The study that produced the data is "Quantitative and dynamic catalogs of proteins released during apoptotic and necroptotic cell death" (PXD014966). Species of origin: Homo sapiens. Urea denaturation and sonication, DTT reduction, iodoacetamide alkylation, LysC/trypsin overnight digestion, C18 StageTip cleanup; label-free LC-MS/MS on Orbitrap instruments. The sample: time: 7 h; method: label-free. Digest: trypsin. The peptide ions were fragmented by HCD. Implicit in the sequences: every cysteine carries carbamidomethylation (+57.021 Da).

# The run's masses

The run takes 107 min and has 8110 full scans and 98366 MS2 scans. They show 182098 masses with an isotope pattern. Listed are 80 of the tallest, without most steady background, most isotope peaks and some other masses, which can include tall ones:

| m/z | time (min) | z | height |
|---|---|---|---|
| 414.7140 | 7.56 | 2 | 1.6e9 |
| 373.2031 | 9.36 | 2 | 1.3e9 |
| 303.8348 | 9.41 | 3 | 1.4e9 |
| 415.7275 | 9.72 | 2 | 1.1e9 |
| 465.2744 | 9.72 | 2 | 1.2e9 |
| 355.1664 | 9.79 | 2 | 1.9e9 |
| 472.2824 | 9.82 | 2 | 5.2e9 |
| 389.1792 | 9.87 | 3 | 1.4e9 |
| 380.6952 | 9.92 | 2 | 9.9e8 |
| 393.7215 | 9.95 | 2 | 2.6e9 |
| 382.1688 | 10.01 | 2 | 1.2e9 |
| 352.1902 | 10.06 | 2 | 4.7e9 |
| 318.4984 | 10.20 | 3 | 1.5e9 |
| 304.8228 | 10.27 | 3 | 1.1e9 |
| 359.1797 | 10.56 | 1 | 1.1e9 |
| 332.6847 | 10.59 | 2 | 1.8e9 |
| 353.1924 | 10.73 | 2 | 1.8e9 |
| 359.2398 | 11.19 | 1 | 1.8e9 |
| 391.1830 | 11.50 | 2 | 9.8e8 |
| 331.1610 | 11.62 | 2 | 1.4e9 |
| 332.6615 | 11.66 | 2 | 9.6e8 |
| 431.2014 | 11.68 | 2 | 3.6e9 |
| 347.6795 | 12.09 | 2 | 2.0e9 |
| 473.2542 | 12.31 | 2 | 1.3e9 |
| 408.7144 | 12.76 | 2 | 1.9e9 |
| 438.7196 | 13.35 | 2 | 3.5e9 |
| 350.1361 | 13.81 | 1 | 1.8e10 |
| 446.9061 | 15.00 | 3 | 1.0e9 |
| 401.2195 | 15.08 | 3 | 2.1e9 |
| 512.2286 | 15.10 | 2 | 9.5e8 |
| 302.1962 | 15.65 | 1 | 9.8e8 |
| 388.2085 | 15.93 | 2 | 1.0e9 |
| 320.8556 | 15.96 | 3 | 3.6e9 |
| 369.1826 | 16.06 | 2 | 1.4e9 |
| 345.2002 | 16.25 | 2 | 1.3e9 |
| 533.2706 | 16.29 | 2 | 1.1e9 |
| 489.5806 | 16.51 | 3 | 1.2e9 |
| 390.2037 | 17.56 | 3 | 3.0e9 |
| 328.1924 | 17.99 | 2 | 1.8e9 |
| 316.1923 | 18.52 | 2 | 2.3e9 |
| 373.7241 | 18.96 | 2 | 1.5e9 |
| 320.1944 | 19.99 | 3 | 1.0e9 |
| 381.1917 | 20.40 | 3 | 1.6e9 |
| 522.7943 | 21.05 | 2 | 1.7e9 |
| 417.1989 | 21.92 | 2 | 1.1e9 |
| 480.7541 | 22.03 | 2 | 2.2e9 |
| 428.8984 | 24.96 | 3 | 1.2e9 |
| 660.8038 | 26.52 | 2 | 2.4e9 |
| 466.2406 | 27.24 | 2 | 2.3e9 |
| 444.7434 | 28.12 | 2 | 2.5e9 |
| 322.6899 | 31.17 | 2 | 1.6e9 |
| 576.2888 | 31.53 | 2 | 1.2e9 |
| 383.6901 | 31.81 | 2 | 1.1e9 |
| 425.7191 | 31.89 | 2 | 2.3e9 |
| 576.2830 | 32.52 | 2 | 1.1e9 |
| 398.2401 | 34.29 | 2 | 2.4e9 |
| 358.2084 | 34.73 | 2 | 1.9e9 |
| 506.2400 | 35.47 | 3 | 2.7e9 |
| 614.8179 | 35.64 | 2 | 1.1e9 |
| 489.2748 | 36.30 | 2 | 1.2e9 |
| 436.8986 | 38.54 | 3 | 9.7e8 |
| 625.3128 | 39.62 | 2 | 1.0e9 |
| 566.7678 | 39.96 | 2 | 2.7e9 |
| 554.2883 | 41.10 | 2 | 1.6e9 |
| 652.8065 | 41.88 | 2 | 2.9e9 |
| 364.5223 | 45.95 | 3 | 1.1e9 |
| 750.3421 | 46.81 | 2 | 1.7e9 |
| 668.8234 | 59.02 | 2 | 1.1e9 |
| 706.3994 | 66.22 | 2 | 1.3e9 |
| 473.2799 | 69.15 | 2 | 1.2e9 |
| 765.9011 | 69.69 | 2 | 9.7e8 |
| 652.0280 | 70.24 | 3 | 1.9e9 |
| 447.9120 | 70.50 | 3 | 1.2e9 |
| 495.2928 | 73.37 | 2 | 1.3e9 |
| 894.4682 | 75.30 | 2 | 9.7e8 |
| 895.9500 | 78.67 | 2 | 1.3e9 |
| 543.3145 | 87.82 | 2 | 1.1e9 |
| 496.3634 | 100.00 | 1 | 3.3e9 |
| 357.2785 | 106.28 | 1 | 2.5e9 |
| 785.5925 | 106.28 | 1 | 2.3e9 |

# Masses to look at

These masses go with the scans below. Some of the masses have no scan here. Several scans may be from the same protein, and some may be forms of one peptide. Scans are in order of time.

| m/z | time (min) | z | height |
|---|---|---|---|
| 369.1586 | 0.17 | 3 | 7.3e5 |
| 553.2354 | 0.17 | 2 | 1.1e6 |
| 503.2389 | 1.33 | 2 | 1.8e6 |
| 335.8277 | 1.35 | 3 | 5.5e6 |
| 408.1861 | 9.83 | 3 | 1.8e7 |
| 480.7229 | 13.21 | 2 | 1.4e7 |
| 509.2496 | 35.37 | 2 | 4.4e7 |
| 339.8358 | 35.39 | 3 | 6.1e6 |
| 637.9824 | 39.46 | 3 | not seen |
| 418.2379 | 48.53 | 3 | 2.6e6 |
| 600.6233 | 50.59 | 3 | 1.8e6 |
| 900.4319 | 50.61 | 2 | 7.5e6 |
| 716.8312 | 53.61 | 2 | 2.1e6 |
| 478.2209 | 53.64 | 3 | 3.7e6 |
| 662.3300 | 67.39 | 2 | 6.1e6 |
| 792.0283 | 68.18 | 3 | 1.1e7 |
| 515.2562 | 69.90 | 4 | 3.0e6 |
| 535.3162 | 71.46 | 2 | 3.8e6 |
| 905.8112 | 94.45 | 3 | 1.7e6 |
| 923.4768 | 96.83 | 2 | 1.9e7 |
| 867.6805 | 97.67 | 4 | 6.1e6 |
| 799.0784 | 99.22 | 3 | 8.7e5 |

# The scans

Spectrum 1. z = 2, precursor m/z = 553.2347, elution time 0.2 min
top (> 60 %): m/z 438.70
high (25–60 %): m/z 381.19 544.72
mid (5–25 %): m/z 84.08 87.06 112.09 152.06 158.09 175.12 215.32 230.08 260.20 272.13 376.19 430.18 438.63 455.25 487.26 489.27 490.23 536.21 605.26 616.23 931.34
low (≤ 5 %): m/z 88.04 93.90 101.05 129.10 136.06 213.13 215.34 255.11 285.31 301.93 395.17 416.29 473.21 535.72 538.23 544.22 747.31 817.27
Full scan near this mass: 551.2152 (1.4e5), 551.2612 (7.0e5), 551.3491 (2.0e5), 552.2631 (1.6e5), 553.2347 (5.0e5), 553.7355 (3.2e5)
Ions assigned:
- a1, 87.06
- D immonium, 88.04
- R-NH3 immonium, 112.09
- y1-NH3, 158.09
- y1, 175.12
- b2, 230.08
- y2-NH3, 272.13
- y3, 376.19
- y6^2, 381.19
- y7-NH3^2, 430.18
- y7^2, 438.70
- y4-NH3, 473.21
- y4, 490.23
- precursor-H2O^2, 544.22
- precursor-NH3^2, 544.72
- y5, 605.26
- b5, 616.23
- b8, 931.34
Rank 1: NDDRDNSNR 99%

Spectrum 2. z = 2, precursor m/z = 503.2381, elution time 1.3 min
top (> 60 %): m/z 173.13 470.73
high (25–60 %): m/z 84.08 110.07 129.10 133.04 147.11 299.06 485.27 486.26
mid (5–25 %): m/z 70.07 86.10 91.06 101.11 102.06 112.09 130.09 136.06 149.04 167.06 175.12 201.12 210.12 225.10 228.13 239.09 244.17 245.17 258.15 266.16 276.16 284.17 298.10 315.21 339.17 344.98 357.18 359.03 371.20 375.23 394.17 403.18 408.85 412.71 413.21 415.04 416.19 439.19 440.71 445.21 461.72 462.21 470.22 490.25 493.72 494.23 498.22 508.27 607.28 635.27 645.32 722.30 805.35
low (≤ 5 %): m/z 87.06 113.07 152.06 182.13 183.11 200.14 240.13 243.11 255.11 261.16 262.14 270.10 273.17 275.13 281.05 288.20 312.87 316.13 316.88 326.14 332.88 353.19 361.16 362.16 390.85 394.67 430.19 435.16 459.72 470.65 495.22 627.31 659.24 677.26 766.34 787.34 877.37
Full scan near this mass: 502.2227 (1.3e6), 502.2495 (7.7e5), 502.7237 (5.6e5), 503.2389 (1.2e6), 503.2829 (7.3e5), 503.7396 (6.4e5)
Ions assigned:
- K-NH3 immonium, 84.08
- L/I immonium, 86.10
- K immonium, 101.11
- H immonium, 110.07
- y1-H2O, 129.10
- y1-NH3, 130.09
- C(cam) immonium, 133.04
- y1, 147.11
- a2, 173.13
- b2-H2O, 183.11
- b2, 201.12
- y2-H2O, 266.16
- y2, 284.17
- y3-H2O, 353.19
- b3, 361.16
- internal HHS, 362.16
- y3, 371.20
- y6-H2O^2, 394.17
- y6-NH3^2, 394.67
- y6^2, 403.18
- b7^2, 430.19
- internal CHH, 435.16
- y7^2, 459.72
- a4, 470.22
- y4-H2O, 490.25
- b4, 498.22
- y4, 508.27
- a5, 607.28
- y5-H2O, 627.31
- b5, 635.27
- y5, 645.32
- b6, 722.30
- y6-H2O, 787.34
- y6, 805.35
Rank 1: SICHHSHK 99%

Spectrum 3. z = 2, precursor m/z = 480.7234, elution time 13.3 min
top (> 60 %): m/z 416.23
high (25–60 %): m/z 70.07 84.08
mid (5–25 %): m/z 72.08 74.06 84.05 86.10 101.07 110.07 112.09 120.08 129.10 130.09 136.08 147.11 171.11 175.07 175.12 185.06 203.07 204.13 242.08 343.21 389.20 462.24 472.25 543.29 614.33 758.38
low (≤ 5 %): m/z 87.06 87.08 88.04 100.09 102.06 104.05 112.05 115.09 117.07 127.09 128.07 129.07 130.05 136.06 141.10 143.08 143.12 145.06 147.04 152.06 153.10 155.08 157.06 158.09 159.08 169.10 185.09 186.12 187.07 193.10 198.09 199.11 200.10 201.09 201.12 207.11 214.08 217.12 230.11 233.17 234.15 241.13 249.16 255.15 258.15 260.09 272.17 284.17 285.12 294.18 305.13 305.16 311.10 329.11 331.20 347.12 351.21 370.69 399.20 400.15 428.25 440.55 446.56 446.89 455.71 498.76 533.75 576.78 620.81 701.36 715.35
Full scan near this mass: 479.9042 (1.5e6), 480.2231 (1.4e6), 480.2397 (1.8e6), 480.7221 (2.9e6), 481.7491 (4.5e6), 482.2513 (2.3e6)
Ions assigned:
- P immonium, 70.07
- E-H2O immonium, 84.05
- a1, 88.04
- E immonium, 102.06
- R-NH3 immonium, 112.09
- y1-NH3, 158.09
- a2, 175.07
- y1, 175.12
- b2-H2O, 185.06
- b2, 203.07
- internal SAA, 230.11
- b3-H2O, 242.08
- y2-NH3, 255.15
- b3, 260.09
- y2, 272.17
- b4-H2O, 329.11
- y3, 343.21
- b4, 347.12
- y8-H2O^2, 370.69
- b5-H2O, 400.15
- y4, 472.25
- y5, 543.29
- y6, 614.33
- y7, 701.36
- y8, 758.38
Rank 1: DSGSAAEAPR 99%

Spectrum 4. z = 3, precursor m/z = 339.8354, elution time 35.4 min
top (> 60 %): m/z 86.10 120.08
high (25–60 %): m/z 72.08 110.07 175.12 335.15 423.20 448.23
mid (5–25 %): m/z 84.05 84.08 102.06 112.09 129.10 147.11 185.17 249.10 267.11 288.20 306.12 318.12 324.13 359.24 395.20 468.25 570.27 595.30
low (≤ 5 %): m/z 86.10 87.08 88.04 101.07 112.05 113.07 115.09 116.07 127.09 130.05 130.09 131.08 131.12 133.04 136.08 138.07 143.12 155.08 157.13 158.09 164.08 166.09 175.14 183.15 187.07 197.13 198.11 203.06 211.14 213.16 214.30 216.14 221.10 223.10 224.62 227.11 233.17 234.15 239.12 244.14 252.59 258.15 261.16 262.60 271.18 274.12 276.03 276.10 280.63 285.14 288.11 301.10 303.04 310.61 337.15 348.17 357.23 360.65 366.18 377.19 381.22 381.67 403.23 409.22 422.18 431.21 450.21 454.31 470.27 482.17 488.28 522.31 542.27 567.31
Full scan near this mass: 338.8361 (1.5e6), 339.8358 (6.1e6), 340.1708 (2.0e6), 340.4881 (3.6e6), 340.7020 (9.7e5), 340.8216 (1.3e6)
Ions assigned:
- V immonium, 72.08
- E-H2O immonium, 84.05
- L/I immonium, 86.10
- E immonium, 102.06
- H immonium, 110.07
- R-NH3 immonium, 112.09
- F immonium, 120.08
- C(cam) immonium, 133.04
- y1-NH3, 158.09
- y1, 175.12
- internal EG, 187.07
- y3^2, 224.62
- internal FI-CO, 233.17
- a2, 239.12
- b2-H2O, 249.10
- internal FI, 261.16
- b2, 267.11
- internal IC, 274.12
- b3-H2O, 306.12
- y2-NH3, 318.12
- b3, 324.13
- y2, 335.15
- a4, 395.20
- b4, 423.20
- y3-NH3, 431.21
- y3, 448.23
- a5, 542.27
- b5, 570.27
- y4, 595.30
Rank 1: HEGVFICR 99%

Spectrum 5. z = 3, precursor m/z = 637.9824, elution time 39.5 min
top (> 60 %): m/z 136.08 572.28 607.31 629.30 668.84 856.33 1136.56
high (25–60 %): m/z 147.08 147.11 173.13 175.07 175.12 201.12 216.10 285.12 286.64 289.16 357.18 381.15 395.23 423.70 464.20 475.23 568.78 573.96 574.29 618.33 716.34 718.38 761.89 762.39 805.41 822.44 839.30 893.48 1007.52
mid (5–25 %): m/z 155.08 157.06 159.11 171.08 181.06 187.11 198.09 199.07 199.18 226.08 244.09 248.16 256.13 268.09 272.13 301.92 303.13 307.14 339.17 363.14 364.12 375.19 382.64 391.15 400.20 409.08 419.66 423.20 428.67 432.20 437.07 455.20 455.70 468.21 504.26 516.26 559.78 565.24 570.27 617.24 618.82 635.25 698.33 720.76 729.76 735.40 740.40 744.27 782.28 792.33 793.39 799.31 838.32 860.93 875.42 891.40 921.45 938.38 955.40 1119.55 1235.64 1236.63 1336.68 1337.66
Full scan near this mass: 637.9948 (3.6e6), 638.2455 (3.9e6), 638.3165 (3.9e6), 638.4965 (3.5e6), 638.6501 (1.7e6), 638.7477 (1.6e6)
Ions assigned:
- a2, 147.08
- y1, 147.11
- b2-H2O, 157.06
- b2, 175.07
- y2, 248.16
- b3-H2O, 285.12
- b3, 303.13
- internal SSVT, 375.19
- y3, 395.23
- y9^2, 504.26
- y10-H2O^2, 559.78
- y10^2, 568.78
- y5, 607.31
- y12^2, 668.84
- y13^2, 718.38
- y6, 735.40
- y14^2, 761.89
- y14^2 M+1, 762.39
- y15^2, 805.41
- y7, 822.44
- y16-NH3^2, 860.93
- y8, 893.48
- y9, 1007.52
- y10, 1136.56
- y11, 1235.64
- y12, 1336.68
Rank 1: SSQSSVTVENASKPDFTK 99%

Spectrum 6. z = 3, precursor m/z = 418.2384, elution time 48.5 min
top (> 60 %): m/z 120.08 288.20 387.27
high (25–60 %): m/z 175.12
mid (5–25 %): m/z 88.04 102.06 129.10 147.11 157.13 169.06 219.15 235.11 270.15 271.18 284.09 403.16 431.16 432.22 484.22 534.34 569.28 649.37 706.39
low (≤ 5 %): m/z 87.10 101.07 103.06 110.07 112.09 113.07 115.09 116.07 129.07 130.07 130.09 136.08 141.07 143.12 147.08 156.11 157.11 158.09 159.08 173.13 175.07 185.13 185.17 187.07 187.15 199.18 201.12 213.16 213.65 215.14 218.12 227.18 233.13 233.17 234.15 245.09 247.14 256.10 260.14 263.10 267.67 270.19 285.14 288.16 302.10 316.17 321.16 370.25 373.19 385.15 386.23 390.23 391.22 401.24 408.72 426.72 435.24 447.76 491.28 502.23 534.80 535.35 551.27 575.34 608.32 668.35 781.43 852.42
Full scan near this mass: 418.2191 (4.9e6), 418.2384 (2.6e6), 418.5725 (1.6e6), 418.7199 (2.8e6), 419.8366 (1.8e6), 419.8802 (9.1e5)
Ions assigned:
- H immonium, 110.07
- y1-H2O, 129.10
- y1-NH3, 130.09
- y1, 147.11
- a2, 157.13
- b2, 185.13
- y5^2, 285.14
- y7^2, 391.22
- y4, 432.22
- y8^2, 447.76
- y9^2, 491.28
- y10^2, 534.80
- y5, 569.28
- y6, 668.35
- y7, 781.43
Rank 1: ALSSLLVHGNNK 90%

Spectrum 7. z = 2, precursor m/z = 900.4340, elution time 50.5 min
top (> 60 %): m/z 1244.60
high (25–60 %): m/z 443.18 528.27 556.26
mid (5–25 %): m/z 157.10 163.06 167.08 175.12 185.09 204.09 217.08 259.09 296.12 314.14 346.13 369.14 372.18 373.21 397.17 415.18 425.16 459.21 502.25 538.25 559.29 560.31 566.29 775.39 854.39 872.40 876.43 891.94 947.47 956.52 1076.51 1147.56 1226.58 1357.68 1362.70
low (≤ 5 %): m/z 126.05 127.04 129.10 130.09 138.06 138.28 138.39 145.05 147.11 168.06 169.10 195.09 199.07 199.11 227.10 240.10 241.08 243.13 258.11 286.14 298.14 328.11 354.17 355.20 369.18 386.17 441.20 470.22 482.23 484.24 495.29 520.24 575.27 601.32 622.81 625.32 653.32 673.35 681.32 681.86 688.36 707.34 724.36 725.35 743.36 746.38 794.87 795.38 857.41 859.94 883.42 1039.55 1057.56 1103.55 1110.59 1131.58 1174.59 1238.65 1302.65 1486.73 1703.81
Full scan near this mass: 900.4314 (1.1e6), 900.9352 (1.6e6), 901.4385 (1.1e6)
Ions assigned:
- y1-H2O, 129.10
- y1-NH3, 130.09
- y1, 147.11
- a2, 157.10
- b2-H2O, 167.08
- internal PA, 169.10
- b2, 185.09
- internal SE-H2O, 199.07
- internal EP-CO, 199.11
- internal SE, 217.08
- internal EP, 227.10
- internal EE-H2O, 241.08
- internal EL, 243.13
- internal EE, 259.09
- a3, 286.14
- b3-H2O, 296.12
- internal PAE, 298.14
- b3, 314.14
- internal SEE-H2O, 328.11
- internal SEE, 346.13
- internal EEL-H2O, 354.17
- y3-H2O, 355.20
- internal PAEA, 369.18
- internal EEL, 372.18
- y3, 373.21
- a4, 415.18
- b4-H2O, 425.16
- b4, 443.18
- internal SEEL, 459.21
- internal PAEAT, 470.22
- y4-H2O, 484.24
- y4, 502.25
- a5, 528.27
- b5-H2O, 538.25
- b5, 556.26
- y5, 601.32
- y12^2, 622.81
- a6, 625.32
- b6, 653.32
- y6, 688.36
- b7, 724.36
- y7, 775.39
- y8, 876.43
- y9, 947.47
- y10, 1076.51
- y11, 1147.56
- y12-H2O, 1226.58
- y12, 1244.60
- y13, 1357.68
- y14, 1486.73
Rank 1: PSEELPAEATSSVEPEK 99%

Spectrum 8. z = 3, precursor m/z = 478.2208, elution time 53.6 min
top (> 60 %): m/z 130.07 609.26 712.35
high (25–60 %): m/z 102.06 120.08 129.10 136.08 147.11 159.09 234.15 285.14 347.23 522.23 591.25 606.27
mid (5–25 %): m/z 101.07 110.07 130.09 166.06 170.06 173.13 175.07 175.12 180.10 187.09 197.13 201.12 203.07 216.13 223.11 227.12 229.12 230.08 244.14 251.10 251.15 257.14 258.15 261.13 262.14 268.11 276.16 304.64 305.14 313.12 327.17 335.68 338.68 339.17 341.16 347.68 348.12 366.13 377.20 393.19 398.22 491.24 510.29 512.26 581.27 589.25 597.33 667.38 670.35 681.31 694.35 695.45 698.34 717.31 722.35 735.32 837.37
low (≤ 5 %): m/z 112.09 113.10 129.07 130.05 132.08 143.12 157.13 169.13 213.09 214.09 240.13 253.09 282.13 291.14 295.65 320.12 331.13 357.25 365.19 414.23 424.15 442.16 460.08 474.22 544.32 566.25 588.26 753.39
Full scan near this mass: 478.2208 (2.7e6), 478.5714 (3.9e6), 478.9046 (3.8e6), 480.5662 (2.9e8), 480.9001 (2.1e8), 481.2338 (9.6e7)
Ions assigned:
- E immonium, 102.06
- H immonium, 110.07
- F immonium, 120.08
- y1-H2O, 129.10
- y1-NH3, 130.09
- y1, 147.11
- W immonium, 159.09
- y3-H2O^2, 180.10
- a2, 257.14
- y2-H2O, 258.15
- y2, 276.16
- b2, 285.14
- internal DNT-H2O, 313.12
- internal DNT, 331.13
- b5-NH3^2, 341.16
- internal HIN, 365.19
- y3, 377.20
- b3, 398.22
- y4-NH3, 474.22
- y4, 491.24
- b4, 512.26
- y9-NH3^2, 566.25
- y5-H2O, 588.26
- y5-NH3, 589.25
- y5, 606.27
- a5, 670.35
- b5, 698.34
- y6-H2O, 717.31
- y6, 735.32
Rank 1: FHINWEDNTEK 99%
Probably co-isolated: SRYDSIDSYLSK, charge 3, m/z 478.57; its peaks: y2 234.15, b2 244.14, y3 347.23, y4 510.29, b4 522.23, y5 597.33, b5 609.26, y6 712.35, b6 722.35, b7 837.37

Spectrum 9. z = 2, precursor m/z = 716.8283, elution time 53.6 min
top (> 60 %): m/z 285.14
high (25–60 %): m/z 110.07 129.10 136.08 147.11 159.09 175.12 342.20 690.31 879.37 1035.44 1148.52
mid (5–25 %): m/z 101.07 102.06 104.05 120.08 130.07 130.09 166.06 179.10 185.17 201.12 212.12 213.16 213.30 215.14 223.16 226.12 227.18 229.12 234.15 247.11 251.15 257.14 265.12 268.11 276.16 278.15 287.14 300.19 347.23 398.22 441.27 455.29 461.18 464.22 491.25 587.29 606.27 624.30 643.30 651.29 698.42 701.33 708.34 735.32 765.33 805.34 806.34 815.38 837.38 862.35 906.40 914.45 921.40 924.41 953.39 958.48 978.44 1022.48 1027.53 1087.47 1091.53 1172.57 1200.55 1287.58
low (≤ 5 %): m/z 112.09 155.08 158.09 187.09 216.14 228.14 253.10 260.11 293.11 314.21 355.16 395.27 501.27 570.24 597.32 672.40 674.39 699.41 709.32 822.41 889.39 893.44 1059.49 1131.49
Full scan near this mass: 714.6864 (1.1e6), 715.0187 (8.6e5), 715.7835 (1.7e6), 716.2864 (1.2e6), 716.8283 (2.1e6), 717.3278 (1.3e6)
The same neutral mass as scan 8, at another charge and at about the same time. Shared peaks include scan 8's b2, b3, y1, y2, y4, y5 and y6.
Ions assigned:
- E immonium, 102.06
- H immonium, 110.07
- F immonium, 120.08
- y1-H2O, 129.10
- y1-NH3, 130.09
- y1, 147.11
- W immonium, 159.09
- a2, 257.14
- y2, 276.16
- b2, 285.14
- b3, 398.22
- y4, 491.25
- b9-H2O^2, 570.24
- y5, 606.27
- y10^2, 643.30
- y6, 735.32
- y7, 921.40
- b7-H2O, 924.41
- y8, 1035.44
- y9-NH3, 1131.49
- y9, 1148.52
Rank 1: FHINWEDNTEK 99%

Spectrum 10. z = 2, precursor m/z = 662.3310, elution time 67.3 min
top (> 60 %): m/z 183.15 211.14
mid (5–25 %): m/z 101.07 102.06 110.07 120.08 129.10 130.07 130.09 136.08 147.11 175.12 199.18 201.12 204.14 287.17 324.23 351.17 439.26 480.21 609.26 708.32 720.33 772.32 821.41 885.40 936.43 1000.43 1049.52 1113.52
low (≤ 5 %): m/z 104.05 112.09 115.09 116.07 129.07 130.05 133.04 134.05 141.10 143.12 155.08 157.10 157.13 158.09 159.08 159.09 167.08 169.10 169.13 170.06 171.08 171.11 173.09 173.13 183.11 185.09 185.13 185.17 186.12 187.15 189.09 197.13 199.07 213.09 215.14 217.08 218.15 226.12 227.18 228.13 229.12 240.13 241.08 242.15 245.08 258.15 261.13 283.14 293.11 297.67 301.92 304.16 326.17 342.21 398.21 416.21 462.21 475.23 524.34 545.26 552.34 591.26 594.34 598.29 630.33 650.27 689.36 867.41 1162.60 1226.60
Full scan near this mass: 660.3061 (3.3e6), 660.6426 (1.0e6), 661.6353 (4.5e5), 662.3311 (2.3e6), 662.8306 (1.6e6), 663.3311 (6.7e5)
Ions assigned:
- E immonium, 102.06
- M immonium, 104.05
- y1-H2O, 129.10
- y1-NH3, 130.09
- Y immonium, 136.08
- y1, 147.11
- a2, 183.15
- y2-H2O, 186.12
- internal II-CO, 199.18
- internal ID-CO, 201.12
- y2, 204.14
- b2, 211.14
- internal II, 227.18
- internal ID, 229.12
- y3-CH4SO, 287.17
- internal YE, 293.11
- b3, 324.23
- internal IID, 342.21
- y3, 351.17
- y4-CH4SO, 416.21
- b4, 439.26
- y4, 480.21
- a5, 524.34
- y5-CH4SO, 545.26
- b5, 552.34
- y5, 609.26
- precursor-CH4SO^2, 630.33
- y6-CH4SO, 708.32
- y6, 772.32
- y7-CH4SO, 821.41
- y7, 885.40
- y8-CH4SO, 936.43
- y8, 1000.43
- y9-CH4SO, 1049.52
- y9, 1113.52
- y10-CH4SO, 1162.60
- y10, 1226.60
Rank 1: PIIDLYEEM[+15.9949]GK 99%

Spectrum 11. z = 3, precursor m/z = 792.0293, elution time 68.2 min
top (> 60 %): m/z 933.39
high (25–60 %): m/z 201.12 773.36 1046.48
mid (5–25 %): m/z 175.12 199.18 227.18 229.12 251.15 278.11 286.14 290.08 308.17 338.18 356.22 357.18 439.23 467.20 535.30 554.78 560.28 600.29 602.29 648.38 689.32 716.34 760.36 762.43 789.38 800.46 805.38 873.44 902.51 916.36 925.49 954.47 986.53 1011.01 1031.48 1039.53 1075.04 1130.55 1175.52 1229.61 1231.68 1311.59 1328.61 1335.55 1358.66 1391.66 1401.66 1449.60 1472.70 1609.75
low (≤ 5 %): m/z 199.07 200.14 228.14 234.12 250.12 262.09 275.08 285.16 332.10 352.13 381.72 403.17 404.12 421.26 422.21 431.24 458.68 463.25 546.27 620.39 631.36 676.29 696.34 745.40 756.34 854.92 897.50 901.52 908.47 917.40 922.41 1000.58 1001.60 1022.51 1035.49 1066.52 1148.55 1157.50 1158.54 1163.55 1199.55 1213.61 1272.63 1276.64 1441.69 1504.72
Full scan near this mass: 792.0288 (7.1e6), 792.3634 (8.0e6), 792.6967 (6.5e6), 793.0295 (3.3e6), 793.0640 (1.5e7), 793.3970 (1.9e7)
Ions assigned:
- y1, 175.12
- internal LN-CO, 200.14
- internal LN, 228.14
- internal NY-CO, 250.12
- b2, 251.15
- internal CE-CO, 262.09
- internal NC, 275.08
- internal NY, 278.11
- internal GLN, 285.16
- internal CE, 290.08
- b3, 308.17
- internal CGN, 332.10
- y2, 338.18
- b7^2, 381.72
- internal CEI, 403.17
- internal NCE, 404.12
- b4, 421.26
- y3-NH3, 422.21
- y3, 439.23
- y7-NH3^2, 458.68
- b8^2, 463.25
- y7^2, 467.20
- b5, 535.30
- b10^2, 600.29
- y4, 602.29
- a6, 620.39
- b6-NH3, 631.36
- b6, 648.38
- y5, 716.34
- b7-NH3, 745.40
- y6-NH3, 756.34
- b7, 762.43
- y6, 773.36
- a8, 897.50
- b8-NH3, 908.47
- y7-NH3, 916.36
- b8, 925.49
- y7, 933.39
- b9-NH3, 1022.51
- b9, 1039.53
- y8, 1046.48
- y9-H2O, 1157.50
- y9, 1175.52
- b10, 1199.55
- b11-NH3, 1311.59
- b11, 1328.61
- y10, 1335.55
- b12, 1441.69
- y11, 1449.60
Rank 1: LHGLNINYNCEICGNYTYR 99%

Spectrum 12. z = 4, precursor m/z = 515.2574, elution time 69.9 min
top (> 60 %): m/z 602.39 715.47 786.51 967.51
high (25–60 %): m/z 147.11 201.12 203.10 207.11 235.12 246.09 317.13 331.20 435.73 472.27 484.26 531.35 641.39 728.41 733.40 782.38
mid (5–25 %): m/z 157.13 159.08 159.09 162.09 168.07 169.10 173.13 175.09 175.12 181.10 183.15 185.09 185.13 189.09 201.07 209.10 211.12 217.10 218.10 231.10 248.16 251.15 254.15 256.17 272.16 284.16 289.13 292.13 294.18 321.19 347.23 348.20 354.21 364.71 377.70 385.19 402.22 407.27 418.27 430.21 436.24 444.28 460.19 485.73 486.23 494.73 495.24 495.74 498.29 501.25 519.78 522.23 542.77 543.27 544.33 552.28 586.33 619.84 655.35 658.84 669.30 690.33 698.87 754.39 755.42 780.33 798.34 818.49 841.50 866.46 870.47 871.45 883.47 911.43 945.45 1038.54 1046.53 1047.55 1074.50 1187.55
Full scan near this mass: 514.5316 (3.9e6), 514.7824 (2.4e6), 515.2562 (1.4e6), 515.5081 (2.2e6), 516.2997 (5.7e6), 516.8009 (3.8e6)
Ions assigned:
- y1, 147.11
- a2, 203.10
- b2, 231.10
- y2, 294.18
- y5^2, 321.19
- y3, 407.27
- y10^3, 436.24
- y4, 544.33
- y5, 641.39
- y6, 755.42
- y7-NH3, 866.46
- y7, 883.47
- y8, 1046.53
Rank 1: TESYRDFIYQNPHIFK 90%

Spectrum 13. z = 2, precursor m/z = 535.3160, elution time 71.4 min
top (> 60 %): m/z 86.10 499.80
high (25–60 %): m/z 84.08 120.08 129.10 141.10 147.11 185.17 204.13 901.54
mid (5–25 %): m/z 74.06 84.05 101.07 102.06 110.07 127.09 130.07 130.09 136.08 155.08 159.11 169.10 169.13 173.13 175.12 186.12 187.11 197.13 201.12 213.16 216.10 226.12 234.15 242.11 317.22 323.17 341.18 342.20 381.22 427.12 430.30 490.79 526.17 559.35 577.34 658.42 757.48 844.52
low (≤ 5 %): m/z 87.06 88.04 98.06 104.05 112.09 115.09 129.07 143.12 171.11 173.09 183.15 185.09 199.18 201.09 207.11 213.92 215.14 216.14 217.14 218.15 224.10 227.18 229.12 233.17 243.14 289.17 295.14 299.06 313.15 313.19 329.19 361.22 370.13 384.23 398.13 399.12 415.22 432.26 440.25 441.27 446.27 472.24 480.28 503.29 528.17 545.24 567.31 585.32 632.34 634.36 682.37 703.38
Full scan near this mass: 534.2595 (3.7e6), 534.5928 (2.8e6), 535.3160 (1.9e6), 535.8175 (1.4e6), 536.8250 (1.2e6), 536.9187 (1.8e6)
Ions assigned:
- E-H2O immonium, 84.05
- K-NH3 immonium, 84.08
- L/I immonium, 86.10
- E immonium, 102.06
- internal PG-CO, 127.09
- y1-H2O, 129.10
- y1-NH3, 130.09
- a2, 141.10
- internal LG-CO, 143.12
- y1, 147.11
- internal PG, 155.08
- b2, 169.10
- internal LG, 171.11
- y2-H2O, 186.12
- y2-NH3, 187.11
- internal LL-CO, 199.18
- internal VE-CO, 201.12
- y2, 204.13
- internal EL-CO, 215.14
- internal PGS-H2O, 224.10
- b3, 226.12
- internal LL, 227.18
- internal VE, 229.12
- internal PGS, 242.11
- internal EL, 243.14
- b4-H2O, 295.14
- b4, 313.15
- y3, 317.22
- internal PGSV, 341.18
- internal VEL, 342.20
- internal SVVE, 415.22
- y4, 430.30
- internal PGSVV, 440.25
- internal VVEL, 441.27
- y10-H2O^2, 490.79
- y10^2, 499.80
- y5, 559.35
- y6, 658.42
- y7, 757.48
- y8, 844.52
- y9, 901.54
Rank 1: APGSVVELLGK 99%

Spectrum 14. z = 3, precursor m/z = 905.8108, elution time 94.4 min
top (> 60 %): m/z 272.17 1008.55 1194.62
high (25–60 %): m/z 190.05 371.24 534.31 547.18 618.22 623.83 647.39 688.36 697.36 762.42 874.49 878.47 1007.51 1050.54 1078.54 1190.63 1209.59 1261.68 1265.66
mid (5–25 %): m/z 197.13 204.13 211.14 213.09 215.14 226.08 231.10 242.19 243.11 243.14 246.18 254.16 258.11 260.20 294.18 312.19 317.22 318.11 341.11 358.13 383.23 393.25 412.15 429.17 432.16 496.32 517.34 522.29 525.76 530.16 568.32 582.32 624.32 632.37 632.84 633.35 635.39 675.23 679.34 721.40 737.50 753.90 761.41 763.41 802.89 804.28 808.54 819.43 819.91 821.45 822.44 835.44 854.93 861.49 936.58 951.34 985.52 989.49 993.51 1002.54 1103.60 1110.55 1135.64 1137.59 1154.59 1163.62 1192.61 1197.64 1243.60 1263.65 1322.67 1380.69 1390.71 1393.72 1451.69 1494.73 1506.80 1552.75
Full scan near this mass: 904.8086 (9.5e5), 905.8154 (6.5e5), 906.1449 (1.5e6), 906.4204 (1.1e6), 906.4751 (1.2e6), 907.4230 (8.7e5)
Ions assigned:
- y2, 204.13
- b2, 242.19
- y3, 317.22
- y5, 517.34
- y6, 632.37
- b7, 737.50
- y7, 761.41
- b14^2, 763.41
- b8, 808.54
- y8, 874.49
- b9, 936.58
- y9-NH3, 985.52
- y9, 1002.54
- y10, 1103.60
- y11, 1190.63
- y12, 1261.68
- y13, 1390.71
Rank 1: KLPLTALAQNM[+15.9949]QEASTQLEDSLLGK 99%

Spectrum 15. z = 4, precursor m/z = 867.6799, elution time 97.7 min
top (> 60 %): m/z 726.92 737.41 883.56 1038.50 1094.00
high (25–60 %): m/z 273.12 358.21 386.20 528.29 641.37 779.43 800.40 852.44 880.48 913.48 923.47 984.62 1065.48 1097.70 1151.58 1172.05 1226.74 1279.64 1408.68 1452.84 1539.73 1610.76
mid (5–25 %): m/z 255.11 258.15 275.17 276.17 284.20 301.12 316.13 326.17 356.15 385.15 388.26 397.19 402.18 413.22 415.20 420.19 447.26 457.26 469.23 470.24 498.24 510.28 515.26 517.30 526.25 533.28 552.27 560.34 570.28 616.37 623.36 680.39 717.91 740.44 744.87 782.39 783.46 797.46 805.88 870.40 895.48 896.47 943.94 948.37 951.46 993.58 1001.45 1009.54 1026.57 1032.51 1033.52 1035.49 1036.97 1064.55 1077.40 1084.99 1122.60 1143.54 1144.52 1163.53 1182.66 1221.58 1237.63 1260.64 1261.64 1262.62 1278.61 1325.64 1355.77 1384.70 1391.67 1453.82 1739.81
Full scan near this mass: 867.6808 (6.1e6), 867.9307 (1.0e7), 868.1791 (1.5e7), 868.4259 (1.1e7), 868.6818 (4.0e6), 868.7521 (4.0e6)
Ions assigned:
- b3-H2O, 255.11
- b3, 273.12
- y2, 276.17
- internal GGAD, 301.12
- internal PMS, 316.13
- a4, 358.21
- b4, 386.20
- y3, 413.22
- internal PMSV, 415.20
- internal PMSVI, 528.29
- y5, 623.36
- internal PMSVII, 641.37
- y6, 680.39
- y7, 737.41
- b8-H2O, 782.39
- b8, 800.40
- y15^2, 805.88
- y8, 852.44
- y16^2, 870.40
- b9-H2O, 895.48
- b9, 913.48
- y9, 923.47
- y17^2, 943.94
- y18^2, 1001.45
- b10-NH3, 1009.54
- b10, 1026.57
- y19^2, 1036.97
- y10, 1038.50
- y20^2, 1065.48
- y21-H2O^2, 1084.99
- y21^2, 1094.00
- y11, 1151.58
- y23-NH3^2, 1163.53
- y23^2, 1172.05
- b12, 1182.66
- y24^2, 1221.58
- y12-H2O, 1261.64
- y12-NH3, 1262.62
- y12, 1279.64
- y26-H2O^2, 1325.64
- y13-NH3, 1391.67
- y13, 1408.68
- y14, 1539.73
- y15, 1610.76
- y16, 1739.81
Rank 1: ASNLPMSVIIVGVGGADFEAMEQLDADGGPLHTR 99%
Probably co-isolated: GNFTLPEVAECFDEITYVELQK, charge 3, m/z 868.08; its peaks: y2 275.17, y3 388.26, b4 420.19, y4 517.30, b5 533.28, y5 616.37, y6 779.43, y7 880.48, y9 1122.60, y10 1237.63, y11 1384.70

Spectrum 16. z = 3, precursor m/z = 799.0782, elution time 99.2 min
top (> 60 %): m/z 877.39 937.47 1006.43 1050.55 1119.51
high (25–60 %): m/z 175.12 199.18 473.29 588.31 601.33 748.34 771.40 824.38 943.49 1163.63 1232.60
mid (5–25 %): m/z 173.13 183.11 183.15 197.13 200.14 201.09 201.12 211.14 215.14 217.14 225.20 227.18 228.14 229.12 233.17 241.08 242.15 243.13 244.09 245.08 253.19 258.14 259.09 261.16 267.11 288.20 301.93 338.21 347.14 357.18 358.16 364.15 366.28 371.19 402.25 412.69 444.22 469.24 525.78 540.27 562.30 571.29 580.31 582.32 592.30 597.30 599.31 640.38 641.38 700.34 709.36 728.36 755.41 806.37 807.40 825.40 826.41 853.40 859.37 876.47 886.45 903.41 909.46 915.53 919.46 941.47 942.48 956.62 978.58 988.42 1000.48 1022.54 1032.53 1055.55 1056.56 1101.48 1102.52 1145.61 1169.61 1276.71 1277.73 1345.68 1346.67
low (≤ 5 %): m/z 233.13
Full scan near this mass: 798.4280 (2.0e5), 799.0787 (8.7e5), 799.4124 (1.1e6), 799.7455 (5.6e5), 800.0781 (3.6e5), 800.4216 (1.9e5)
Ions assigned:
- internal SL-CO, 173.13
- y1, 175.12
- internal SL-H2O, 183.11
- internal LI-CO, 199.18
- internal NI-CO, 200.14
- internal SL, 201.12
- internal IE-CO, 215.14
- internal LI, 227.18
- internal NI, 228.14
- internal DL, 229.12
- internal EE-H2O, 241.08
- internal IE, 243.13
- internal ED, 245.08
- internal EE, 259.09
- b2, 267.11
- y2, 288.20
- internal IED, 358.16
- y3, 402.25
- b7^2, 412.69
- b8^2, 469.24
- y4, 473.29
- b9^2, 525.78
- b5-H2O, 562.30
- y5-NH3, 571.29
- b5, 580.31
- b10^2, 582.32
- y5, 588.31
- y6, 748.34
- b7-H2O, 806.37
- b7, 824.38
- y7-H2O, 859.37
- y7, 877.39
- b8-H2O, 919.46
- b8, 937.47
- y8-H2O, 988.42
- y8, 1006.43
- b9-H2O, 1032.53
- b9, 1050.55
- y18-NH3^2, 1056.56
- y9, 1119.51
- b10-H2O, 1145.61
- b10, 1163.63
- y10, 1232.60
- b11, 1276.71
- y11, 1345.68
- y11 M+1, 1346.67
Rank 1: EHSLIEDLILLLEECDANIR 99%

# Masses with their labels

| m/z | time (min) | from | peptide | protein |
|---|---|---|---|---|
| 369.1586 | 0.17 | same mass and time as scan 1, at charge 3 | NDDRDNSNR | SCAF4 |
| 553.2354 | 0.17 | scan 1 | NDDRDNSNR | SCAF4 |
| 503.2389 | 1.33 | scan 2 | SICHHSHK | ARHGAP17 |
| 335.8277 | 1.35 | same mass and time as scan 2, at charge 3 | SICHHSHK | ARHGAP17 |
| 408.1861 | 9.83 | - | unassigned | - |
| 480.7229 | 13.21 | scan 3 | DSGSAAEAPR | SCAF4 |
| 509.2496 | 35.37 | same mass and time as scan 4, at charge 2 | HEGVFICR | FBL |
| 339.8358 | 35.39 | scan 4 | HEGVFICR | FBL |
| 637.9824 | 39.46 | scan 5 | SSQSSVTVENASKPDFTK | ZNF280C |
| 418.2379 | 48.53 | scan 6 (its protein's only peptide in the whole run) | ALSSLLVHGNNK | RIPOR1 (rests on one peptide) |
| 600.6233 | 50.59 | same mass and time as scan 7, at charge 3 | PSEELPAEATSSVEPEK | SCAF4 |
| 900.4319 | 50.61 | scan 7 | PSEELPAEATSSVEPEK | SCAF4 |
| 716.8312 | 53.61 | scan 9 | FHINWEDNTEK | ASF1A |
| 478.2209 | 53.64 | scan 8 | FHINWEDNTEK | ASF1A |
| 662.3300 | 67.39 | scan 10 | PIIDLYEEM[+15.9949]GK | CMPK1 |
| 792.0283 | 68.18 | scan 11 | LHGLNINYNCEICGNYTYR | SF3A3 |
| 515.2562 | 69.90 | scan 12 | TESYRDFIYQNPHIFK | PRMT3 |
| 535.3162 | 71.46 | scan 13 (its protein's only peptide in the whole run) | APGSVVELLGK | FARS2 (rests on one peptide) |
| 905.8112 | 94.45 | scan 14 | KLPLTALAQNM[+15.9949]QEASTQLEDSLLGK | ARHGAP17 |
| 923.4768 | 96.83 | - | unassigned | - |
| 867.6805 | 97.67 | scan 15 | ASNLPMSVIIVGVGGADFEAMEQLDADGGPLHTR | CPNE1 |
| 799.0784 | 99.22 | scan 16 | EHSLIEDLILLLEECDANIR | SMYD3 |

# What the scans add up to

- Scans 1, 3 and 7: 3 peptides of SR-related and CTD-associated factor 4 (SCAF4, O95104). These scans cover residues 1020-1028 and 1121-1147 of its 1147 residues.
- Scans 2 and 14: 2 peptides of Rho GTPase-activating protein 17 (ARHGAP17, Q68EM7). These scans cover residues 41-48 and 68-92 of its 881 residues.